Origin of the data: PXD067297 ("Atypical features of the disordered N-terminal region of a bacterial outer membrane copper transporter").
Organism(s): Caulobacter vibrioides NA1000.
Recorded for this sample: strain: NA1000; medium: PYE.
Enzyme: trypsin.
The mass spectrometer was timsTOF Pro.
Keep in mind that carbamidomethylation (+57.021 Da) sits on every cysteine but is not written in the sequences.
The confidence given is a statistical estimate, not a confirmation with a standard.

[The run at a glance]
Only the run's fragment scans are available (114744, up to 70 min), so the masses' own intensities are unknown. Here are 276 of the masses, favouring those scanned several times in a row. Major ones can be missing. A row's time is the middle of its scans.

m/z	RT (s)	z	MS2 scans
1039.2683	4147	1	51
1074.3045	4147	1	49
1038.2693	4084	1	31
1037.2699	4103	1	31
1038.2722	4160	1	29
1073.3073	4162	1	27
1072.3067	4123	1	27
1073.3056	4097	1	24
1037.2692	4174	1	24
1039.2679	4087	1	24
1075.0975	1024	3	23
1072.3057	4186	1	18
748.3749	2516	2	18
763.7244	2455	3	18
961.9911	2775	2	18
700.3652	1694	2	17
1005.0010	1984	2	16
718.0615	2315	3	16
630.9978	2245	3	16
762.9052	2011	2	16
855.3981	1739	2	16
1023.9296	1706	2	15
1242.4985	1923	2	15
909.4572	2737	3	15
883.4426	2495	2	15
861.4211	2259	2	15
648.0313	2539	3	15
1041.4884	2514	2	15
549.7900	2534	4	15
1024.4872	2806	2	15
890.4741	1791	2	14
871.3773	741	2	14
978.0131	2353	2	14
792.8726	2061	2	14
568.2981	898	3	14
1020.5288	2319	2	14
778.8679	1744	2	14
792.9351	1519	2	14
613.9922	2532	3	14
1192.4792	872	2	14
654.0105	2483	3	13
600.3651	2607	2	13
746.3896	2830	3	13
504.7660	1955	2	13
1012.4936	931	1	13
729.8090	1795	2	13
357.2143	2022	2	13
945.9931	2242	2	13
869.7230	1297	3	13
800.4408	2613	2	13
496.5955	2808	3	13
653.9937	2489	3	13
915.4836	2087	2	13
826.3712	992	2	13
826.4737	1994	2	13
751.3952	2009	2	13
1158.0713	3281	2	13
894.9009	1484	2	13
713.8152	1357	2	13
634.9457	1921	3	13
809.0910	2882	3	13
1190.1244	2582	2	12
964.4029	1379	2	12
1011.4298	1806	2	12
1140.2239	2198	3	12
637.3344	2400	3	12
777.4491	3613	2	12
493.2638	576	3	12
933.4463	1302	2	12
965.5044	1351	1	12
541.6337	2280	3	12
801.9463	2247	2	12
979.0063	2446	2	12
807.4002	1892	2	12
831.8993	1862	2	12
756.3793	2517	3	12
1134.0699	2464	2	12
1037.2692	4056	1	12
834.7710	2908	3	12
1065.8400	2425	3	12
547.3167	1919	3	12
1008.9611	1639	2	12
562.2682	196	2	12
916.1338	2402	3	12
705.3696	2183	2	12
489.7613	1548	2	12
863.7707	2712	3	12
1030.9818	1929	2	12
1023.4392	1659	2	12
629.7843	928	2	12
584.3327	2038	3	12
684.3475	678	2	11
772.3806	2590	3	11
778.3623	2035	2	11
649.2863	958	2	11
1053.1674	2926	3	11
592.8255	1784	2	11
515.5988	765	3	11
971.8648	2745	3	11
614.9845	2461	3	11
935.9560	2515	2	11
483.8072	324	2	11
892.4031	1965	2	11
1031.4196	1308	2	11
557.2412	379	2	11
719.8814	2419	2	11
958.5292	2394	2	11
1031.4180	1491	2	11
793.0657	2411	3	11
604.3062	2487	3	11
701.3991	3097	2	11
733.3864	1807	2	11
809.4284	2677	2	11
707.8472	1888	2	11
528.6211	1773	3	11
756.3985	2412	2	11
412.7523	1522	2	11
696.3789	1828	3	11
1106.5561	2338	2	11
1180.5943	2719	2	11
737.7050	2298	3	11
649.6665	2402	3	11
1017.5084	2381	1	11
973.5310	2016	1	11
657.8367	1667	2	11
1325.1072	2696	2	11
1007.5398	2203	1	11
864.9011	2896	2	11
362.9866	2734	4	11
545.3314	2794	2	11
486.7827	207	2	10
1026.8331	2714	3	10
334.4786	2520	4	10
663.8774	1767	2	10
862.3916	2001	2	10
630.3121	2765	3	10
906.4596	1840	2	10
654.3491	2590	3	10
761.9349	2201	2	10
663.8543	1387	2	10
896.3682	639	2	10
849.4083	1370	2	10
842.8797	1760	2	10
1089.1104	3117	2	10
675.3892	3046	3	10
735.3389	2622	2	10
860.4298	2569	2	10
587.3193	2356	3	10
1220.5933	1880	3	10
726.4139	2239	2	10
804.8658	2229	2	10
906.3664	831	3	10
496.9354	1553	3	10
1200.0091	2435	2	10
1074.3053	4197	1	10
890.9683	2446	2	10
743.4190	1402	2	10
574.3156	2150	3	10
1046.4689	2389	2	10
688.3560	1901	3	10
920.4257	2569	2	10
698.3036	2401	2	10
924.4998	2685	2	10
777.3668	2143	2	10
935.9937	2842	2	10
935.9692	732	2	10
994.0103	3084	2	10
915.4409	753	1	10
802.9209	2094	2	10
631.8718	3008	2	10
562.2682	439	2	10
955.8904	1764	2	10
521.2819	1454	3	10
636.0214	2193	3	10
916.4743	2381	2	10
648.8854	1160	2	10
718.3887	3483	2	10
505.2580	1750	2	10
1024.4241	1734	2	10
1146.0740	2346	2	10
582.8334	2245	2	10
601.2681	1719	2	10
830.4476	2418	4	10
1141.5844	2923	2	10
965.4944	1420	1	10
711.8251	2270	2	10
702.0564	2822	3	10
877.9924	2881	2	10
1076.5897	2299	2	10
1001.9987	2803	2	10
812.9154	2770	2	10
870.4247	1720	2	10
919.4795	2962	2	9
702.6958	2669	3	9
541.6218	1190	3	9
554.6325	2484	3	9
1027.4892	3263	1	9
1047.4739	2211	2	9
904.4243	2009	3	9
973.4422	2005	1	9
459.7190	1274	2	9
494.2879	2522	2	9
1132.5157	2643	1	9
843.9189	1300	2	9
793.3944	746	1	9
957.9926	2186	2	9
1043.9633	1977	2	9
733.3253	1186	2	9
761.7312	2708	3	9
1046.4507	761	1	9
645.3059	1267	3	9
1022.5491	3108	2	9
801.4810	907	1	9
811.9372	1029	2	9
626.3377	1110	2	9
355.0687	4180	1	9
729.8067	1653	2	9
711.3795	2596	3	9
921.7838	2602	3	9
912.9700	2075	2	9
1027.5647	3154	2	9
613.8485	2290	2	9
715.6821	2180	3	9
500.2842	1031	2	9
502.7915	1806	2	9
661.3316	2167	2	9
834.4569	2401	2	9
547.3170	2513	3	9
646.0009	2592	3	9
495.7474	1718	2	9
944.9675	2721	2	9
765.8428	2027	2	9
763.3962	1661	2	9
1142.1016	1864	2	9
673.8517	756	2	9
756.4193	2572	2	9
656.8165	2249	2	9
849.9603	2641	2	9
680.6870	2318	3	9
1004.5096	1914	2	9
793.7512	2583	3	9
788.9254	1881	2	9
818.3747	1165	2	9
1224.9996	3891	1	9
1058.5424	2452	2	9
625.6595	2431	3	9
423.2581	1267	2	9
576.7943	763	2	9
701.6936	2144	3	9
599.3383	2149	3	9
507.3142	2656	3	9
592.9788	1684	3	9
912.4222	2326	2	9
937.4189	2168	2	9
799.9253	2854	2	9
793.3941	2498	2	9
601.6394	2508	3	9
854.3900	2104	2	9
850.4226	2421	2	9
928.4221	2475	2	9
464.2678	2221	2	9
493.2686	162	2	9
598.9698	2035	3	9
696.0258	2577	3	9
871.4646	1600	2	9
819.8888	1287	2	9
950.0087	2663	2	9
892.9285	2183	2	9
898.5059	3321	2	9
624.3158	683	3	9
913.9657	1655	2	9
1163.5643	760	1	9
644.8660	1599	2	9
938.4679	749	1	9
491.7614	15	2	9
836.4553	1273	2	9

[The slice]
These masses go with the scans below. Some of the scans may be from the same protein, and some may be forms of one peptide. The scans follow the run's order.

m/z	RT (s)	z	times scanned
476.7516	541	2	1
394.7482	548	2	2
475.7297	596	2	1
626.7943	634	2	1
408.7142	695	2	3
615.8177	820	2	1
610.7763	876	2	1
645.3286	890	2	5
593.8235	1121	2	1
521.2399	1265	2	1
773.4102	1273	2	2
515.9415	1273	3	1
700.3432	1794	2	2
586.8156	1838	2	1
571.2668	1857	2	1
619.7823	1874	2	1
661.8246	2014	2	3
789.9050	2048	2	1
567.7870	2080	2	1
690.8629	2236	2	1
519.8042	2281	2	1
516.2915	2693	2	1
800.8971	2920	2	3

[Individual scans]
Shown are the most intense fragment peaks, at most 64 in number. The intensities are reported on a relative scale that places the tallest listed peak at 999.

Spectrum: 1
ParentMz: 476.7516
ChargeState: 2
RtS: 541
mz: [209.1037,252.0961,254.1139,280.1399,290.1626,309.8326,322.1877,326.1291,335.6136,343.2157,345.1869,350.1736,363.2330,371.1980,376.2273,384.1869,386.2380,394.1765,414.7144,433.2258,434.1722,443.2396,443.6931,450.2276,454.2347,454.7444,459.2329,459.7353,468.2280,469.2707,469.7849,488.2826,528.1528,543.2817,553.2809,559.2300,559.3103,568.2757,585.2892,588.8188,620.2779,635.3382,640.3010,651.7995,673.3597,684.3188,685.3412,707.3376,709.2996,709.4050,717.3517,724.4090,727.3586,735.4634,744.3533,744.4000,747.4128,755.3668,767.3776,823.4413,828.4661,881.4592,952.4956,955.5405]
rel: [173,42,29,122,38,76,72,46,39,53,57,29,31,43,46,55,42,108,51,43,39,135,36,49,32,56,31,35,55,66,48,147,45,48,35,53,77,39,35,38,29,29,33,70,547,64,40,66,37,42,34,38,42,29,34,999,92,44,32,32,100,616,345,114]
Leading candidate: AHANAEIAR
Probability: 0.99
Identified fragments:
209.10 → b2
280.14 → b3
394.18 → b4
488.28 → y4
559.31 → y5
673.36 → y6
707.34 → b7
744.40 → y7
881.46 → y8
952.50 → precursor

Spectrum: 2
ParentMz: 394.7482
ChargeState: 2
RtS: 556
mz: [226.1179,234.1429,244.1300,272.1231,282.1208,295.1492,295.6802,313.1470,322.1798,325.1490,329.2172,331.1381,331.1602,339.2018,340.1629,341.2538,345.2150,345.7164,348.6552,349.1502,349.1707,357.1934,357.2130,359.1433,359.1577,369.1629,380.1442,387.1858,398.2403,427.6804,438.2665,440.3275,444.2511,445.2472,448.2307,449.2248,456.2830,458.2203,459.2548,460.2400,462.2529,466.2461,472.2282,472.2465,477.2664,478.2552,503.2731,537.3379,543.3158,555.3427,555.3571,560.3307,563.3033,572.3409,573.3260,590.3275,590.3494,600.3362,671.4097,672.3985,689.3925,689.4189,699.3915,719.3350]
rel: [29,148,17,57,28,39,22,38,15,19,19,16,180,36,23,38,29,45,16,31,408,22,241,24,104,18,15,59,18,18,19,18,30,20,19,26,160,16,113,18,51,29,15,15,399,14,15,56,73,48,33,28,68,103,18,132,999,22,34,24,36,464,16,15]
Leading candidate: VVLKDSK
Probability: 0.99
Identified fragments:
234.14 → y2
244.13 → internal KD
295.68 → y5^2
331.16 → y3-18
341.25 → internal VLK
345.22 → y6^2
349.17 → y3
357.21 → internal LKD
440.33 → b4
456.28 → internal VLKD
459.25 → y4-18
460.24 → y4-17
477.27 → y4
537.34 → b5-18
555.36 → b5
572.34 → y5-18
573.33 → y5-17
590.35 → y5
671.41 → y6-18
672.40 → y6-17
689.42 → y6

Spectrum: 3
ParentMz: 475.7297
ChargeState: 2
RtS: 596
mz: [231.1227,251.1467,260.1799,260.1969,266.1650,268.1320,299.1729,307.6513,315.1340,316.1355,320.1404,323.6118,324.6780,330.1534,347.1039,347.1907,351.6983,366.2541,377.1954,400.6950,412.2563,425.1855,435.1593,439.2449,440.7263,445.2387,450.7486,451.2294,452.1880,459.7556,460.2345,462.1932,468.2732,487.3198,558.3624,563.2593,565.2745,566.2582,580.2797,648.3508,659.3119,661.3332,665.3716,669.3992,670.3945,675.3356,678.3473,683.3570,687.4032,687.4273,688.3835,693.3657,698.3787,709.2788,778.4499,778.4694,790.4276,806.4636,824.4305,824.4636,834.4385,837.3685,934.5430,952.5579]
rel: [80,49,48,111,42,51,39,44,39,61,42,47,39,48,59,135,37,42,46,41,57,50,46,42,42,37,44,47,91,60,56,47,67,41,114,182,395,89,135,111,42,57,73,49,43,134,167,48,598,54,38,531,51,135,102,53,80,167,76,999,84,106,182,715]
Leading candidate: no peptide assigned

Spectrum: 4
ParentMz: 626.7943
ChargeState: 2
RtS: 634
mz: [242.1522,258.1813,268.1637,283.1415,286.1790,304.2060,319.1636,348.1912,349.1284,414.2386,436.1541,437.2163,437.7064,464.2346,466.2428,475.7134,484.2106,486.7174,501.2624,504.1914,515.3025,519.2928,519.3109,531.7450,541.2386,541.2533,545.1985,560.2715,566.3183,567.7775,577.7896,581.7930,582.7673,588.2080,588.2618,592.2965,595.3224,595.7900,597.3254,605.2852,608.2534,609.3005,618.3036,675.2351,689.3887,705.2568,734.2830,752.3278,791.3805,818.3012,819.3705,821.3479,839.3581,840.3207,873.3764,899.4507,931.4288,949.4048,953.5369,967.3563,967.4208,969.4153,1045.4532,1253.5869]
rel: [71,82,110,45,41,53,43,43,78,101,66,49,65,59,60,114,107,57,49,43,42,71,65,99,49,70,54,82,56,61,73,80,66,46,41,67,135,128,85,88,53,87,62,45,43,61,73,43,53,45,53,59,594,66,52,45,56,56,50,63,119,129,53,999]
Leading candidate: ATLQSCQTTDK
Probability: 0.99
Identified fragments:
258.18 → a3
268.16 → b3-18
286.18 → b3
414.24 → b4
464.23 → y4
484.21 → y8^2
501.26 → b5
504.19 → internal QSCQ
531.75 → y9-18^2
582.77 → y10-17^2
592.30 → y5
752.33 → y6
821.35 → y7-18
839.36 → y7
873.38 → b8-17
949.40 → y8-18
967.42 → y8

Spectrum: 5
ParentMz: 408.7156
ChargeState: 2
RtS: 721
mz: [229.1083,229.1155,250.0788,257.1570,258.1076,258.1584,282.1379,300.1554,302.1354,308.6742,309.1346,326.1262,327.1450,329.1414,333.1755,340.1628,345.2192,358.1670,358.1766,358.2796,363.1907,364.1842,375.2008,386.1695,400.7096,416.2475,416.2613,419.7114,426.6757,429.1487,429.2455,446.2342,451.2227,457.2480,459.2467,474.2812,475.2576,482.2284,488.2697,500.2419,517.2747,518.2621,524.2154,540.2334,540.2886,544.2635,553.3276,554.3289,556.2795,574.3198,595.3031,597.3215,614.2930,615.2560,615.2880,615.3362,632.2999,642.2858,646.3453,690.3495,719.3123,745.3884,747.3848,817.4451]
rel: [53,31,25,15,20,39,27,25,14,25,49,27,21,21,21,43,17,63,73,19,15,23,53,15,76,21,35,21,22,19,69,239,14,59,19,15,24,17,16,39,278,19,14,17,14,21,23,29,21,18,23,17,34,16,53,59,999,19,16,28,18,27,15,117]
Leading candidate: ALDAAAER
Probability: 0.99
Identified fragments:
258.11 → internal DAA
300.16 → b3
358.18 → y3-17
364.18 → y7-18^2
375.20 → y3
446.23 → y4
500.24 → y5-17
517.27 → y5
614.29 → y6-18
632.30 → y6
745.39 → y7

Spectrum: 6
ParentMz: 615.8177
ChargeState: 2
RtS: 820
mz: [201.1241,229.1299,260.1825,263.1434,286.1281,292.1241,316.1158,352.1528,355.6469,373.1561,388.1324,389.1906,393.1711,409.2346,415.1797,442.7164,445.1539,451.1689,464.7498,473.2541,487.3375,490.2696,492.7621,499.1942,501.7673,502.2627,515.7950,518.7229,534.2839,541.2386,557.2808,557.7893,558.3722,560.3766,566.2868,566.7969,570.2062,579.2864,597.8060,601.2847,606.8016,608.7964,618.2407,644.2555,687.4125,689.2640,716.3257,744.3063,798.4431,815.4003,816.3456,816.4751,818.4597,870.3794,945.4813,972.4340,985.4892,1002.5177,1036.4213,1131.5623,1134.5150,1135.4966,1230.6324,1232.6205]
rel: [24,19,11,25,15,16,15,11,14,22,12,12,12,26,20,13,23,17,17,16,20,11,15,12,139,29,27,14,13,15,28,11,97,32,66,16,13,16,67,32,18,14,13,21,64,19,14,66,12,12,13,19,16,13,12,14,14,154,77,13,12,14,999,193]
Leading candidate: VEGEEEAALKR
Probability: 0.99
Identified fragments:
201.12 → a2
316.12 → internal EGE
388.13 → internal EEE
415.18 → b4
445.15 → internal EGEE
473.25 → y8^2
487.34 → y4
492.76 → y9-18^2
501.77 → y9^2
557.28 → y10-18^2
558.37 → y5
566.29 → y10^2
687.41 → y6
744.31 → b7
798.44 → y7-18
945.48 → y8
985.49 → y9-17
1002.52 → y9
1131.56 → y10
1230.63 → precursor

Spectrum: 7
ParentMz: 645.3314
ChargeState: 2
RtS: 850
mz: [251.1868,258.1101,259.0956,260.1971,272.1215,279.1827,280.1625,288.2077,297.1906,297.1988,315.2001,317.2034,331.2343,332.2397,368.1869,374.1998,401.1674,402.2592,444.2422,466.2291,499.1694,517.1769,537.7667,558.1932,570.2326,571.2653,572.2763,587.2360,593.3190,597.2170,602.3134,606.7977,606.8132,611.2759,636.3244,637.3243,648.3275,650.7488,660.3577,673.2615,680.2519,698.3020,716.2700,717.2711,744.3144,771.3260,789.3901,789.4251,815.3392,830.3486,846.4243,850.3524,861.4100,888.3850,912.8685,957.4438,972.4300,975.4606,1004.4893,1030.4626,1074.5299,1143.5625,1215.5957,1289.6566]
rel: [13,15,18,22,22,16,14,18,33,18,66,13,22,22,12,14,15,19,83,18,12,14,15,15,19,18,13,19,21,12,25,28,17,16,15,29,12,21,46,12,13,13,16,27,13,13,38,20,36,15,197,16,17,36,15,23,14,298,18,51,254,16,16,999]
Leading candidate: SKVEGEEEAALK
Probability: 0.99
Identified fragments:
260.20 → y2
272.12 → internal EAA
297.19 → b3-18
315.20 → b3
331.23 → y3
401.17 → internal EEAA
444.24 → b4
537.77 → y10^2
572.28 → b11^2
636.32 → precursor-18^2
660.36 → y6
789.39 → y7
846.42 → y8
888.39 → b8
957.44 → y9-18
975.46 → y9
1030.46 → b10
1074.53 → y10
1143.56 → b11
1289.66 → precursor

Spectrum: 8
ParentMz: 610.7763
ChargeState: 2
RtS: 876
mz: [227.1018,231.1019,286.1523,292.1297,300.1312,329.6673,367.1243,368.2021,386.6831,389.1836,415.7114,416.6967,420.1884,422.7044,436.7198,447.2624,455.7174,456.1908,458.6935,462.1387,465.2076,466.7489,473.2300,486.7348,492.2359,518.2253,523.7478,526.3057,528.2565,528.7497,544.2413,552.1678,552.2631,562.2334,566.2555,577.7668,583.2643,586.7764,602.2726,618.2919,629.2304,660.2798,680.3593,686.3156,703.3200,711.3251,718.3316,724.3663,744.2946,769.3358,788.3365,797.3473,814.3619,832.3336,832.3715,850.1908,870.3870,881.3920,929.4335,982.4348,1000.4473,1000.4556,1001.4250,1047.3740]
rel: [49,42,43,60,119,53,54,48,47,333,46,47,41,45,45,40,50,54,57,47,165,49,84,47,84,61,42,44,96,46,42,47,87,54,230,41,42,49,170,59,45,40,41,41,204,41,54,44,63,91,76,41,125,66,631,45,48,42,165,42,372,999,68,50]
Leading candidate: AGKTDETEPAMA
Probability: 0.99
Identified fragments:
227.10 → internal EP
292.13 → y3
389.18 → y4
465.21 → b9^2
473.23 → b5
518.23 → y5
566.26 → b11^2
602.27 → b6
703.32 → b7
814.36 → b8-18
832.37 → b8
929.43 → b9
982.43 → b10-18
1000.46 → b10

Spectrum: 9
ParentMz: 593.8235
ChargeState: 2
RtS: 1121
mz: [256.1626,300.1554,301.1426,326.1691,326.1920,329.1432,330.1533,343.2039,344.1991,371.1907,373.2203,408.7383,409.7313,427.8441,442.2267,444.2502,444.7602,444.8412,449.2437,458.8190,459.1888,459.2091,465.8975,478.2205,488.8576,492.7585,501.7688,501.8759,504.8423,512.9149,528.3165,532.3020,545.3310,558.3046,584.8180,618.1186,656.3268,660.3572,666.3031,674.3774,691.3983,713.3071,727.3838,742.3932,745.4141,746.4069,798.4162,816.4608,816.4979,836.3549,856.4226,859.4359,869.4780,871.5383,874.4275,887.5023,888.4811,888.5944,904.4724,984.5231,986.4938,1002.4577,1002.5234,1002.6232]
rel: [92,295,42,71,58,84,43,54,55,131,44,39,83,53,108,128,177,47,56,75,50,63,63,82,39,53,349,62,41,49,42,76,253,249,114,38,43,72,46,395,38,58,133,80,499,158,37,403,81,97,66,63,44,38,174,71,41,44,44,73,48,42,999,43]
Against scan 5, the neutral mass is about 370.22 Da heavier. The peaks in common include scan 5's b3. Moved by the same mass: that scan's y3 to 745.41 (y6 here), y4 to 816.46 (y7 here), y5 to 887.50 (y8 here), y6 to 1002.52 (y9 here).
Leading candidate: ALDAAAERIEK
Probability: 0.99
Identified fragments:
300.16 → b3
329.14 → internal DAAA
371.19 → b4
373.22 → y6^2
408.74 → y7^2
442.23 → b5
444.25 → y8^2
492.76 → y9-18^2
501.77 → y9^2
528.32 → y4-17
545.33 → y4
558.30 → y10^2
584.82 → precursor-18^2
674.38 → y5
745.41 → y6
798.42 → b8
816.46 → y7
869.48 → y8-18
887.50 → y8
984.52 → y9-18
1002.52 → y9

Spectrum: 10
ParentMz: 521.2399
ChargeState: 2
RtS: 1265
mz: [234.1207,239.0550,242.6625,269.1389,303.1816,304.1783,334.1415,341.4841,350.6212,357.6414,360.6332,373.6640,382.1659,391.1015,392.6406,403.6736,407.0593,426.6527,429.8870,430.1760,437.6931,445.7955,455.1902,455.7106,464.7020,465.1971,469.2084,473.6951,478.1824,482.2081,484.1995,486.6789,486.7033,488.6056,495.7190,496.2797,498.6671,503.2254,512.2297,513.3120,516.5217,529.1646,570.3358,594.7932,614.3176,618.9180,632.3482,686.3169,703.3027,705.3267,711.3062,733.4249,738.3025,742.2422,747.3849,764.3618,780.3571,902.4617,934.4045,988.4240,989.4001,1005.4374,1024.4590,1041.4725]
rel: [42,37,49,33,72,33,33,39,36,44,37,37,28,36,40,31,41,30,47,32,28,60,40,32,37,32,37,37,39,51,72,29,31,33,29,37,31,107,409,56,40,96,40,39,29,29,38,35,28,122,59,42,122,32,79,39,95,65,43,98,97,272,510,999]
Leading candidate: unknown

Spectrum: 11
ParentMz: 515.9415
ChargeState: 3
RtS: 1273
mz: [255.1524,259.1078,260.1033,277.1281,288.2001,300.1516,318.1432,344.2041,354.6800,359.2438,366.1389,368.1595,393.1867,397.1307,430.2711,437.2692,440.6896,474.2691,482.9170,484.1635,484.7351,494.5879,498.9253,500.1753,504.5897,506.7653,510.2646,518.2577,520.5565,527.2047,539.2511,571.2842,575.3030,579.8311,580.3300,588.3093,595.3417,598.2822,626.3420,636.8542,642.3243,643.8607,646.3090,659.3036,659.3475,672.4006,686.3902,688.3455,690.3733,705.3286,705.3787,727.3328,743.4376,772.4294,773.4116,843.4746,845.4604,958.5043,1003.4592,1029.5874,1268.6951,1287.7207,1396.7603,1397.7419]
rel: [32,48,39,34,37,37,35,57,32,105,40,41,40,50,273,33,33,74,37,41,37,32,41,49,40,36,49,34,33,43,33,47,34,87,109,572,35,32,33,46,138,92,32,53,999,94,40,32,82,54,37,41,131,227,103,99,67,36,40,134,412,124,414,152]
Leading candidate: MQQEGTKAEIAAIR
Probability: 0.99
Identified fragments:
260.10 → b2
288.20 → y2
359.24 → y3
393.19 → b7-18^2
430.27 → y4
500.18 → b4-17
510.26 → precursor-17^3
579.83 → y11^2
580.33 → y11^2+i
643.86 → y12^2
672.40 → y6
743.44 → y7
1003.46 → b9
1029.59 → y10
1268.70 → y12-18
1396.76 → y13-18
1397.74 → y13-17

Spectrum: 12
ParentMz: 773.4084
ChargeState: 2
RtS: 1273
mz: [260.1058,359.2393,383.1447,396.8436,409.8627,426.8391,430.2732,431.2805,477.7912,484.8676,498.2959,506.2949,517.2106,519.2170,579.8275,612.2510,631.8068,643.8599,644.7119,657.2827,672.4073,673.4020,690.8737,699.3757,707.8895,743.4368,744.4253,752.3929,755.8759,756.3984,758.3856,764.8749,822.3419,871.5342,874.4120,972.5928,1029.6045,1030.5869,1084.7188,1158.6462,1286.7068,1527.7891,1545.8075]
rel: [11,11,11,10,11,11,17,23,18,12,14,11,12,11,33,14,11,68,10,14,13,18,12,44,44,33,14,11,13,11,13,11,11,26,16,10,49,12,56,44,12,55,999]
The same neutral mass as scan 11, in a different charge state and at about the same time. Shared peaks include scan 11's b2, y3, y4, y6, y7, y10, y11^2 and y12^2.
Leading candidate: MQQEGTKAEIAAIR
Probability: 0.99
Identified fragments:
260.11 → b2
359.24 → y3
430.27 → y4
477.79 → y9-18^2
506.29 → y10-18^2
517.21 → b4
579.83 → y11^2
643.86 → y12^2
672.41 → y6
699.38 → y13-17^2
707.89 → y13^2
743.44 → y7
871.53 → y8
874.41 → b8
972.59 → y9
1029.60 → y10
1158.65 → y11
1286.71 → y12
1545.81 → precursor

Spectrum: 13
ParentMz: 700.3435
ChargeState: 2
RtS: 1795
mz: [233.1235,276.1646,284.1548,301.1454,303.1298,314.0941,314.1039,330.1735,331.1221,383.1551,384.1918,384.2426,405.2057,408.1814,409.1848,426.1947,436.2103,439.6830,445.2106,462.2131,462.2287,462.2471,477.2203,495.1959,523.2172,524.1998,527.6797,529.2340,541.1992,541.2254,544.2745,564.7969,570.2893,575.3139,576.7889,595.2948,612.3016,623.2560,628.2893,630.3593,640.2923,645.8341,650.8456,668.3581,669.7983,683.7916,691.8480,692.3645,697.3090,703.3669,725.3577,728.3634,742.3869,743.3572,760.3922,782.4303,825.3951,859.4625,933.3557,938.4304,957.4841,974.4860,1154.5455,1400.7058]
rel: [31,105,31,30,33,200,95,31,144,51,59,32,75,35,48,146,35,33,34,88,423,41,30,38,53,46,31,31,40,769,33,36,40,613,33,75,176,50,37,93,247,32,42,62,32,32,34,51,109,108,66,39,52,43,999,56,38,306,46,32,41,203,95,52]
Leading candidate: [Gln->pyro-Glu]-QVSQDVGQLGETR
Probability: 0.99
Identified fragments:
276.16 → y2
331.12 → internal SQD
405.21 → y3
408.18 → b4-18
426.19 → b4
445.21 → y4-17
462.23 → y4
523.22 → b5-18
524.20 → b5-17
541.23 → b5
575.31 → y5
595.29 → y11^2
623.26 → b6-17
640.29 → b6
697.31 → b7
703.37 → y6
742.39 → y7-18
743.36 → y7-17
760.39 → y7
859.46 → y8
974.49 → y9

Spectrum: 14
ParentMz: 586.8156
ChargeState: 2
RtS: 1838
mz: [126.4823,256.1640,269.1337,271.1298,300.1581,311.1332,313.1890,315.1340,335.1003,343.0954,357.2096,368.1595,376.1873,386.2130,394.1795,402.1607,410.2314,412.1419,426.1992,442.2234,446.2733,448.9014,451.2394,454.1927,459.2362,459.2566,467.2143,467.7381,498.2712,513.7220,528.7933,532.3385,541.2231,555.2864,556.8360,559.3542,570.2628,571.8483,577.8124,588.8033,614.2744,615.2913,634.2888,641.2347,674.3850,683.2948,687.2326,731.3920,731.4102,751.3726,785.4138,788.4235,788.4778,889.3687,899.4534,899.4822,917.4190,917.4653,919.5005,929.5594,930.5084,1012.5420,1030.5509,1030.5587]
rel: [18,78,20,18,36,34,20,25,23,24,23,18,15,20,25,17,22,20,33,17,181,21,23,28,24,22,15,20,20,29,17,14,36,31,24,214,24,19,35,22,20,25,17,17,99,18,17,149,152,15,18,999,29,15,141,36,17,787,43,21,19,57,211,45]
Leading candidate: AALEGGDLSLAR
Probability: 0.99
Identified fragments:
256.16 → b3
442.22 → b5
446.27 → y4
459.24 → y9^2
559.35 → y5
577.81 → precursor-18^2
614.27 → b7
674.39 → y6
731.41 → y7
788.42 → y8
899.45 → y9-18
917.47 → y9
1012.54 → y10-18
1030.55 → y10

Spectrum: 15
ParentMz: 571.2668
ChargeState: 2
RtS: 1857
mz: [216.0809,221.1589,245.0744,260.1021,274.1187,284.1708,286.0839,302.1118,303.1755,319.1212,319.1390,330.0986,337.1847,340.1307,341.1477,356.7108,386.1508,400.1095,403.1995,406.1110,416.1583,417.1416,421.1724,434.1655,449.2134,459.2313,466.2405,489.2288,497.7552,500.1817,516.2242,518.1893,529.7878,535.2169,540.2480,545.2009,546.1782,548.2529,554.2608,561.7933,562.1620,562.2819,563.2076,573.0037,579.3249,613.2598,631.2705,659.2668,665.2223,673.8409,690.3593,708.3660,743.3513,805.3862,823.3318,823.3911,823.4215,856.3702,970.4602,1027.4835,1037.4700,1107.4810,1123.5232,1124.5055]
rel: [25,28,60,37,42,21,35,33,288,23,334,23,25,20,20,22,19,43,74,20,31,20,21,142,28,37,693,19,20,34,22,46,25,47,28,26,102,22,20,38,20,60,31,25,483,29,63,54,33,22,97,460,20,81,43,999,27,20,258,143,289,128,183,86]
Leading candidate: NGFDELYGAR
Probability: 0.99
Identified fragments:
245.07 → internal DE
302.11 → b3-17
303.18 → y3
319.14 → b3
416.16 → b4-18
417.14 → b4-17
434.17 → b4
449.21 → y4-17
466.24 → y4
535.22 → a5
545.20 → b5-18
546.18 → b5-17
563.21 → b5
579.32 → y5
659.27 → b6-17
690.36 → y6-18
708.37 → y6
805.39 → y7-18
823.39 → y7
970.46 → y8
1027.48 → y9

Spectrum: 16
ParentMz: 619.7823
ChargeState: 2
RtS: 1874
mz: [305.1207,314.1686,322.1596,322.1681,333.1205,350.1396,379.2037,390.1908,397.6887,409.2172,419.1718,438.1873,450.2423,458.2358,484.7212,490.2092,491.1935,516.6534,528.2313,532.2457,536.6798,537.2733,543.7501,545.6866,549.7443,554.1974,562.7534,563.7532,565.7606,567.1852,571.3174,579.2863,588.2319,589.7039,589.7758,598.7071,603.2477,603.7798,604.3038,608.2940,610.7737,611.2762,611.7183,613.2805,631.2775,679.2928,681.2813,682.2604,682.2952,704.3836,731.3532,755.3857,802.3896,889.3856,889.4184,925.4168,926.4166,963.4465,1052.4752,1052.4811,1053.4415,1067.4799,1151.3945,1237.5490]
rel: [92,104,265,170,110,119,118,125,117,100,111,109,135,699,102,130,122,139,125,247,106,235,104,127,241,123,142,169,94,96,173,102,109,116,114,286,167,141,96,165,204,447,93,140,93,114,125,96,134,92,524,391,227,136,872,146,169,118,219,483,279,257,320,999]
Leading candidate: WYSACLPGER
Probability: 0.99
Identified fragments:
322.16 → a2
419.17 → b3-18
458.24 → y4
490.21 → b4-18
571.32 → y5
610.77 → precursor-18^2
611.28 → precursor-17^2
731.35 → y6
802.39 → y7
889.42 → y8
1052.48 → y9

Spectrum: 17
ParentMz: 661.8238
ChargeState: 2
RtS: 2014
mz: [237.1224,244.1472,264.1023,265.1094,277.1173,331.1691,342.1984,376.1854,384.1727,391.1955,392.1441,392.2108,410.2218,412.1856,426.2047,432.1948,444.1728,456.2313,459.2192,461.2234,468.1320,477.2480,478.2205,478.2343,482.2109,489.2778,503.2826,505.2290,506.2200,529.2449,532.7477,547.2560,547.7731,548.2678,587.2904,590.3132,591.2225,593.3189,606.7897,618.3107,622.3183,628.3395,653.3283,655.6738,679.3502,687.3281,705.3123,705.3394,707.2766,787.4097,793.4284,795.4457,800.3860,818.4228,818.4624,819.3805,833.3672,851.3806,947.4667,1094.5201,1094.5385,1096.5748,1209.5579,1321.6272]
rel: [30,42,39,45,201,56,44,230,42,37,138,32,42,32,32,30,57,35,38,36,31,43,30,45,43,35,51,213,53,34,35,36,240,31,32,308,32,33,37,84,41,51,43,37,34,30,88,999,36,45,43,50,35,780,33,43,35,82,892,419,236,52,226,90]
Leading candidate: IDFEIDSSTAPK
Probability: 0.99
Identified fragments:
277.12 → internal FE
376.19 → b3
392.14 → internal DFE
503.28 → y5
505.23 → b4
547.77 → y10^2
590.31 → y6
618.31 → b5
687.33 → y7-18
705.34 → y7
818.42 → y8
947.47 → y9
1094.54 → y10
1209.56 → y11

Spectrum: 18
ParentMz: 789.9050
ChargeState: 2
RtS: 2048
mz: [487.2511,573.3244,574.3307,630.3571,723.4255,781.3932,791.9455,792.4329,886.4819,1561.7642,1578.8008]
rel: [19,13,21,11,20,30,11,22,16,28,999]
Leading candidate: NGFDELYGARPLAR
Probability: 0.60
Identified fragments:
573.32 → y10^2
723.43 → y7-17
781.39 → precursor-17^2
886.48 → y8-17
1578.80 → precursor

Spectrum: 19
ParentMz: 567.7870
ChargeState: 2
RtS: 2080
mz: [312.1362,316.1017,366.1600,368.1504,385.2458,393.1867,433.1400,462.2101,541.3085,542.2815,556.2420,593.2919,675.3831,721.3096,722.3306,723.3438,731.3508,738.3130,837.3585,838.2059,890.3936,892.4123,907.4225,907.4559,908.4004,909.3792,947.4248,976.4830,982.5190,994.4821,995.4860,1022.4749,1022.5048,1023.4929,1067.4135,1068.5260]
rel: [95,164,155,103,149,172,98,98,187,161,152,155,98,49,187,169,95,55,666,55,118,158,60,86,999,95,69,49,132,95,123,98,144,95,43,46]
Leading candidate: LLADELSDMK
Probability: 0.99
Identified fragments:
393.19 → y3
462.21 → y4-18
542.28 → b5
593.29 → y5
722.33 → y6
837.36 → y7
890.39 → y8-18
908.40 → y8

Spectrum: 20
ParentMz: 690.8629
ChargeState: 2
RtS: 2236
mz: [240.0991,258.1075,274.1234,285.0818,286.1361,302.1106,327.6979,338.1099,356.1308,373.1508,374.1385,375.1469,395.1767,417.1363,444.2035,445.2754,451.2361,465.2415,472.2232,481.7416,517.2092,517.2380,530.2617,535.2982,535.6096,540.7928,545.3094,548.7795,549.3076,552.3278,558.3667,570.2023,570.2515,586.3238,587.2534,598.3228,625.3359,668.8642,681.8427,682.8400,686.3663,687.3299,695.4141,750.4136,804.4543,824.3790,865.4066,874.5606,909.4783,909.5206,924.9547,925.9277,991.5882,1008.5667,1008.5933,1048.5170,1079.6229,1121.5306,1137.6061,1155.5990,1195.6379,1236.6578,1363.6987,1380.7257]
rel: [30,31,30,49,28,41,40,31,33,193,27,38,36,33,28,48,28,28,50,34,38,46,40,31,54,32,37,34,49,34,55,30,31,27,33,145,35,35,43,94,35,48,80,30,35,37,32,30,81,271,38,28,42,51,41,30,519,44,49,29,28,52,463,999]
Leading candidate: WDAVDVHLNALK
Probability: 0.99
Identified fragments:
274.12 → a2
302.11 → b2
373.15 → b3
445.28 → y4
472.22 → b4
517.24 → b9-17^2
558.37 → y5
587.25 → b5
695.41 → y6
909.52 → y8
1008.59 → y9
1079.62 → y10
1121.53 → b10
1380.73 → precursor

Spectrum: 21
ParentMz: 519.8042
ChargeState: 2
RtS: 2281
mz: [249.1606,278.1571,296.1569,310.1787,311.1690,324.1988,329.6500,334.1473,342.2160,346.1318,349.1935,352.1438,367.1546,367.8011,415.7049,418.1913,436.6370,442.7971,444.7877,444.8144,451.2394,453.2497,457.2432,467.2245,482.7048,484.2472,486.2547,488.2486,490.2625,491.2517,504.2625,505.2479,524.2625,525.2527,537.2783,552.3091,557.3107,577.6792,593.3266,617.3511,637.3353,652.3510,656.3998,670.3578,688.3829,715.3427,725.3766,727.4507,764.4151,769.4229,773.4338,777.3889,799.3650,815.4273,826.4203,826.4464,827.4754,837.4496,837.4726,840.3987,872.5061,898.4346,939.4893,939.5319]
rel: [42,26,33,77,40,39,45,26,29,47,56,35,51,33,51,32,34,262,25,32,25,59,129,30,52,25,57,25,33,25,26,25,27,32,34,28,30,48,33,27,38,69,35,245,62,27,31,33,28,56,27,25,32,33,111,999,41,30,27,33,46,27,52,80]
Leading candidate: VLGVGGVFYK
Probability: 0.99
Identified fragments:
310.18 → y2
457.24 → y3
670.36 → y6
769.42 → y7
826.45 → y8
939.53 → y9

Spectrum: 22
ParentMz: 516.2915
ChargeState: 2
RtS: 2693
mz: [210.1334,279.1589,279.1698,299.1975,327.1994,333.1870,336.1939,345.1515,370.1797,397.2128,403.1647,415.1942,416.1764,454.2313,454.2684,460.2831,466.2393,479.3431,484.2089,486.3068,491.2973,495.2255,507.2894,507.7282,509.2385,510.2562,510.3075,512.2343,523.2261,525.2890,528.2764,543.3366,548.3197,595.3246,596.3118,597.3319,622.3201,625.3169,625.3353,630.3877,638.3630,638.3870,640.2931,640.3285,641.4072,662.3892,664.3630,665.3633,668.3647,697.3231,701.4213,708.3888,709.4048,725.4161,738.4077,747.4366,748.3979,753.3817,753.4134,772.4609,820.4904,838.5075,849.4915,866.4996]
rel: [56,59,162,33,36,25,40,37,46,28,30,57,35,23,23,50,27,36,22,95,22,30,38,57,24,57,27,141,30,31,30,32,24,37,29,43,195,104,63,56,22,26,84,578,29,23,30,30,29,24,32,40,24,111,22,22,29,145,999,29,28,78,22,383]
Leading candidate: KPLADDILF
Probability: 0.90
Identified fragments:
279.17 → y2
507.29 → y4
512.23 → internal PLADD
625.32 → internal PLADDI
640.33 → b6
725.42 → a7
753.41 → b7
838.51 → a8
866.50 → b8

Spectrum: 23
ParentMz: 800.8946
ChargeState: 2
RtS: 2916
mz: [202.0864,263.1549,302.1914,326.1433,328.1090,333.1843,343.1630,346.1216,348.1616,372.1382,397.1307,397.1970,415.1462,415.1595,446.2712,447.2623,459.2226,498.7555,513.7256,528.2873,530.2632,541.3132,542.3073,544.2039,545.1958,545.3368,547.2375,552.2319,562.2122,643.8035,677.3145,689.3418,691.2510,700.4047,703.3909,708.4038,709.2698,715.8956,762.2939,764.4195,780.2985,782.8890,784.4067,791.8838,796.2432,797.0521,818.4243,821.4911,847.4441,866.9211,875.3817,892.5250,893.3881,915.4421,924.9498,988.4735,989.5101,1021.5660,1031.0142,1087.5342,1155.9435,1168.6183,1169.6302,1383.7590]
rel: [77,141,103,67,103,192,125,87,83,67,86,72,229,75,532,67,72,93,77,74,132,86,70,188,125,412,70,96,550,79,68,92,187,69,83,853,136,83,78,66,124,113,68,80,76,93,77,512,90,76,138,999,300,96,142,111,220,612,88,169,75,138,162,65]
Leading candidate: ESESFEALYVLASR
Probability: 0.99
Identified fragments:
328.11 → b3-18
333.18 → y3
346.12 → b3
415.15 → b4-18
446.27 → y4
447.26 → internal ALYV
545.34 → y5
562.21 → b5-18
691.25 → b6-18
708.40 → y6
709.27 → b6
762.29 → b7-18
780.30 → b7
791.88 → precursor-18^2
821.49 → y7
875.38 → b8-18
892.53 → y8
893.39 → b8
1021.57 → y9
1168.62 → y10
1169.63 → y10+i

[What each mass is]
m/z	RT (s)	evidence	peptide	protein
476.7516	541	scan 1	AHANAEIAR	zapA
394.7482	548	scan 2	VVLKDSK	clpA
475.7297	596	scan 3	not assigned	-
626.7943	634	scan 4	ATLQSCQTTDK	Uncharacterized protein (A0A0H3IFM4)
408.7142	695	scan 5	ALDAAAER	zapA
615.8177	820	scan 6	VEGEEEAALKR	clpA
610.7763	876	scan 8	AGKTDETEPAMA	clpA
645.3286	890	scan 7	SKVEGEEEAALK	clpA
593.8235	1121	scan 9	ALDAAAERIEK	zapA
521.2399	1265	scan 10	not assigned	-
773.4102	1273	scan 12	MQQEGTKAEIAAIR	zapA
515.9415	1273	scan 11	MQQEGTKAEIAAIR	zapA
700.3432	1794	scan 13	[Gln->pyro-Glu]-QVSQDVGQLGETR	zapA
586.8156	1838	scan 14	AALEGGDLSLAR	Uncharacterized protein (A0A0H3IFM4)
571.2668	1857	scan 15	NGFDELYGAR	clpA
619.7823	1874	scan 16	WYSACLPGER	Uncharacterized protein (A0A0H3IFM4)
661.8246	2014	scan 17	IDFEIDSSTAPK	clpA
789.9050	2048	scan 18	NGFDELYGARPLAR (uncertain)	clpA, if the peptide is right
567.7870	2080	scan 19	LLADELSDMK	zapA
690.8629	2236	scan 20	WDAVDVHLNALK	cheE
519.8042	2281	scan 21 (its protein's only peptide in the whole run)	VLGVGGVFYK	Glyoxalase family protein (A0A0H3CA53) (rests on one peptide)
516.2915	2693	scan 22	KPLADDILF	clpA
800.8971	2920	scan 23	ESESFEALYVLASR	cheE

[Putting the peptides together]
- Scans 1, 5, 9, 11, 12, 13 and 19: 6 peptides of Cell division protein ZapA (zapA, A0A0H3CCW6). These scans cover residues 38-50, 58-67 and 71-104 of its 108 residues.
- Scans 2, 6, 7, 8, 15, 17 and 22: 7 peptides of ATP-dependent clp protease ATP-binding subunit ClpA (clpA, A0A0H3C9D6). These scans cover residues 634-646, 705-714, 726-734 and 745-775 of its 776 residues. Scan 18 may belong here too.
- Scans 4, 14 and 16: 3 peptides of Uncharacterized protein (CCNA_03899, A0A0H3IFM4). These scans cover residues 20-30, 98-107 and 142-153 of its 163 residues.
- Scans 20 and 23: 2 peptides of CheE protein (cheE, A0A0H3C6W4). These scans cover residues 65-78 and 113-124 of its 156 residues.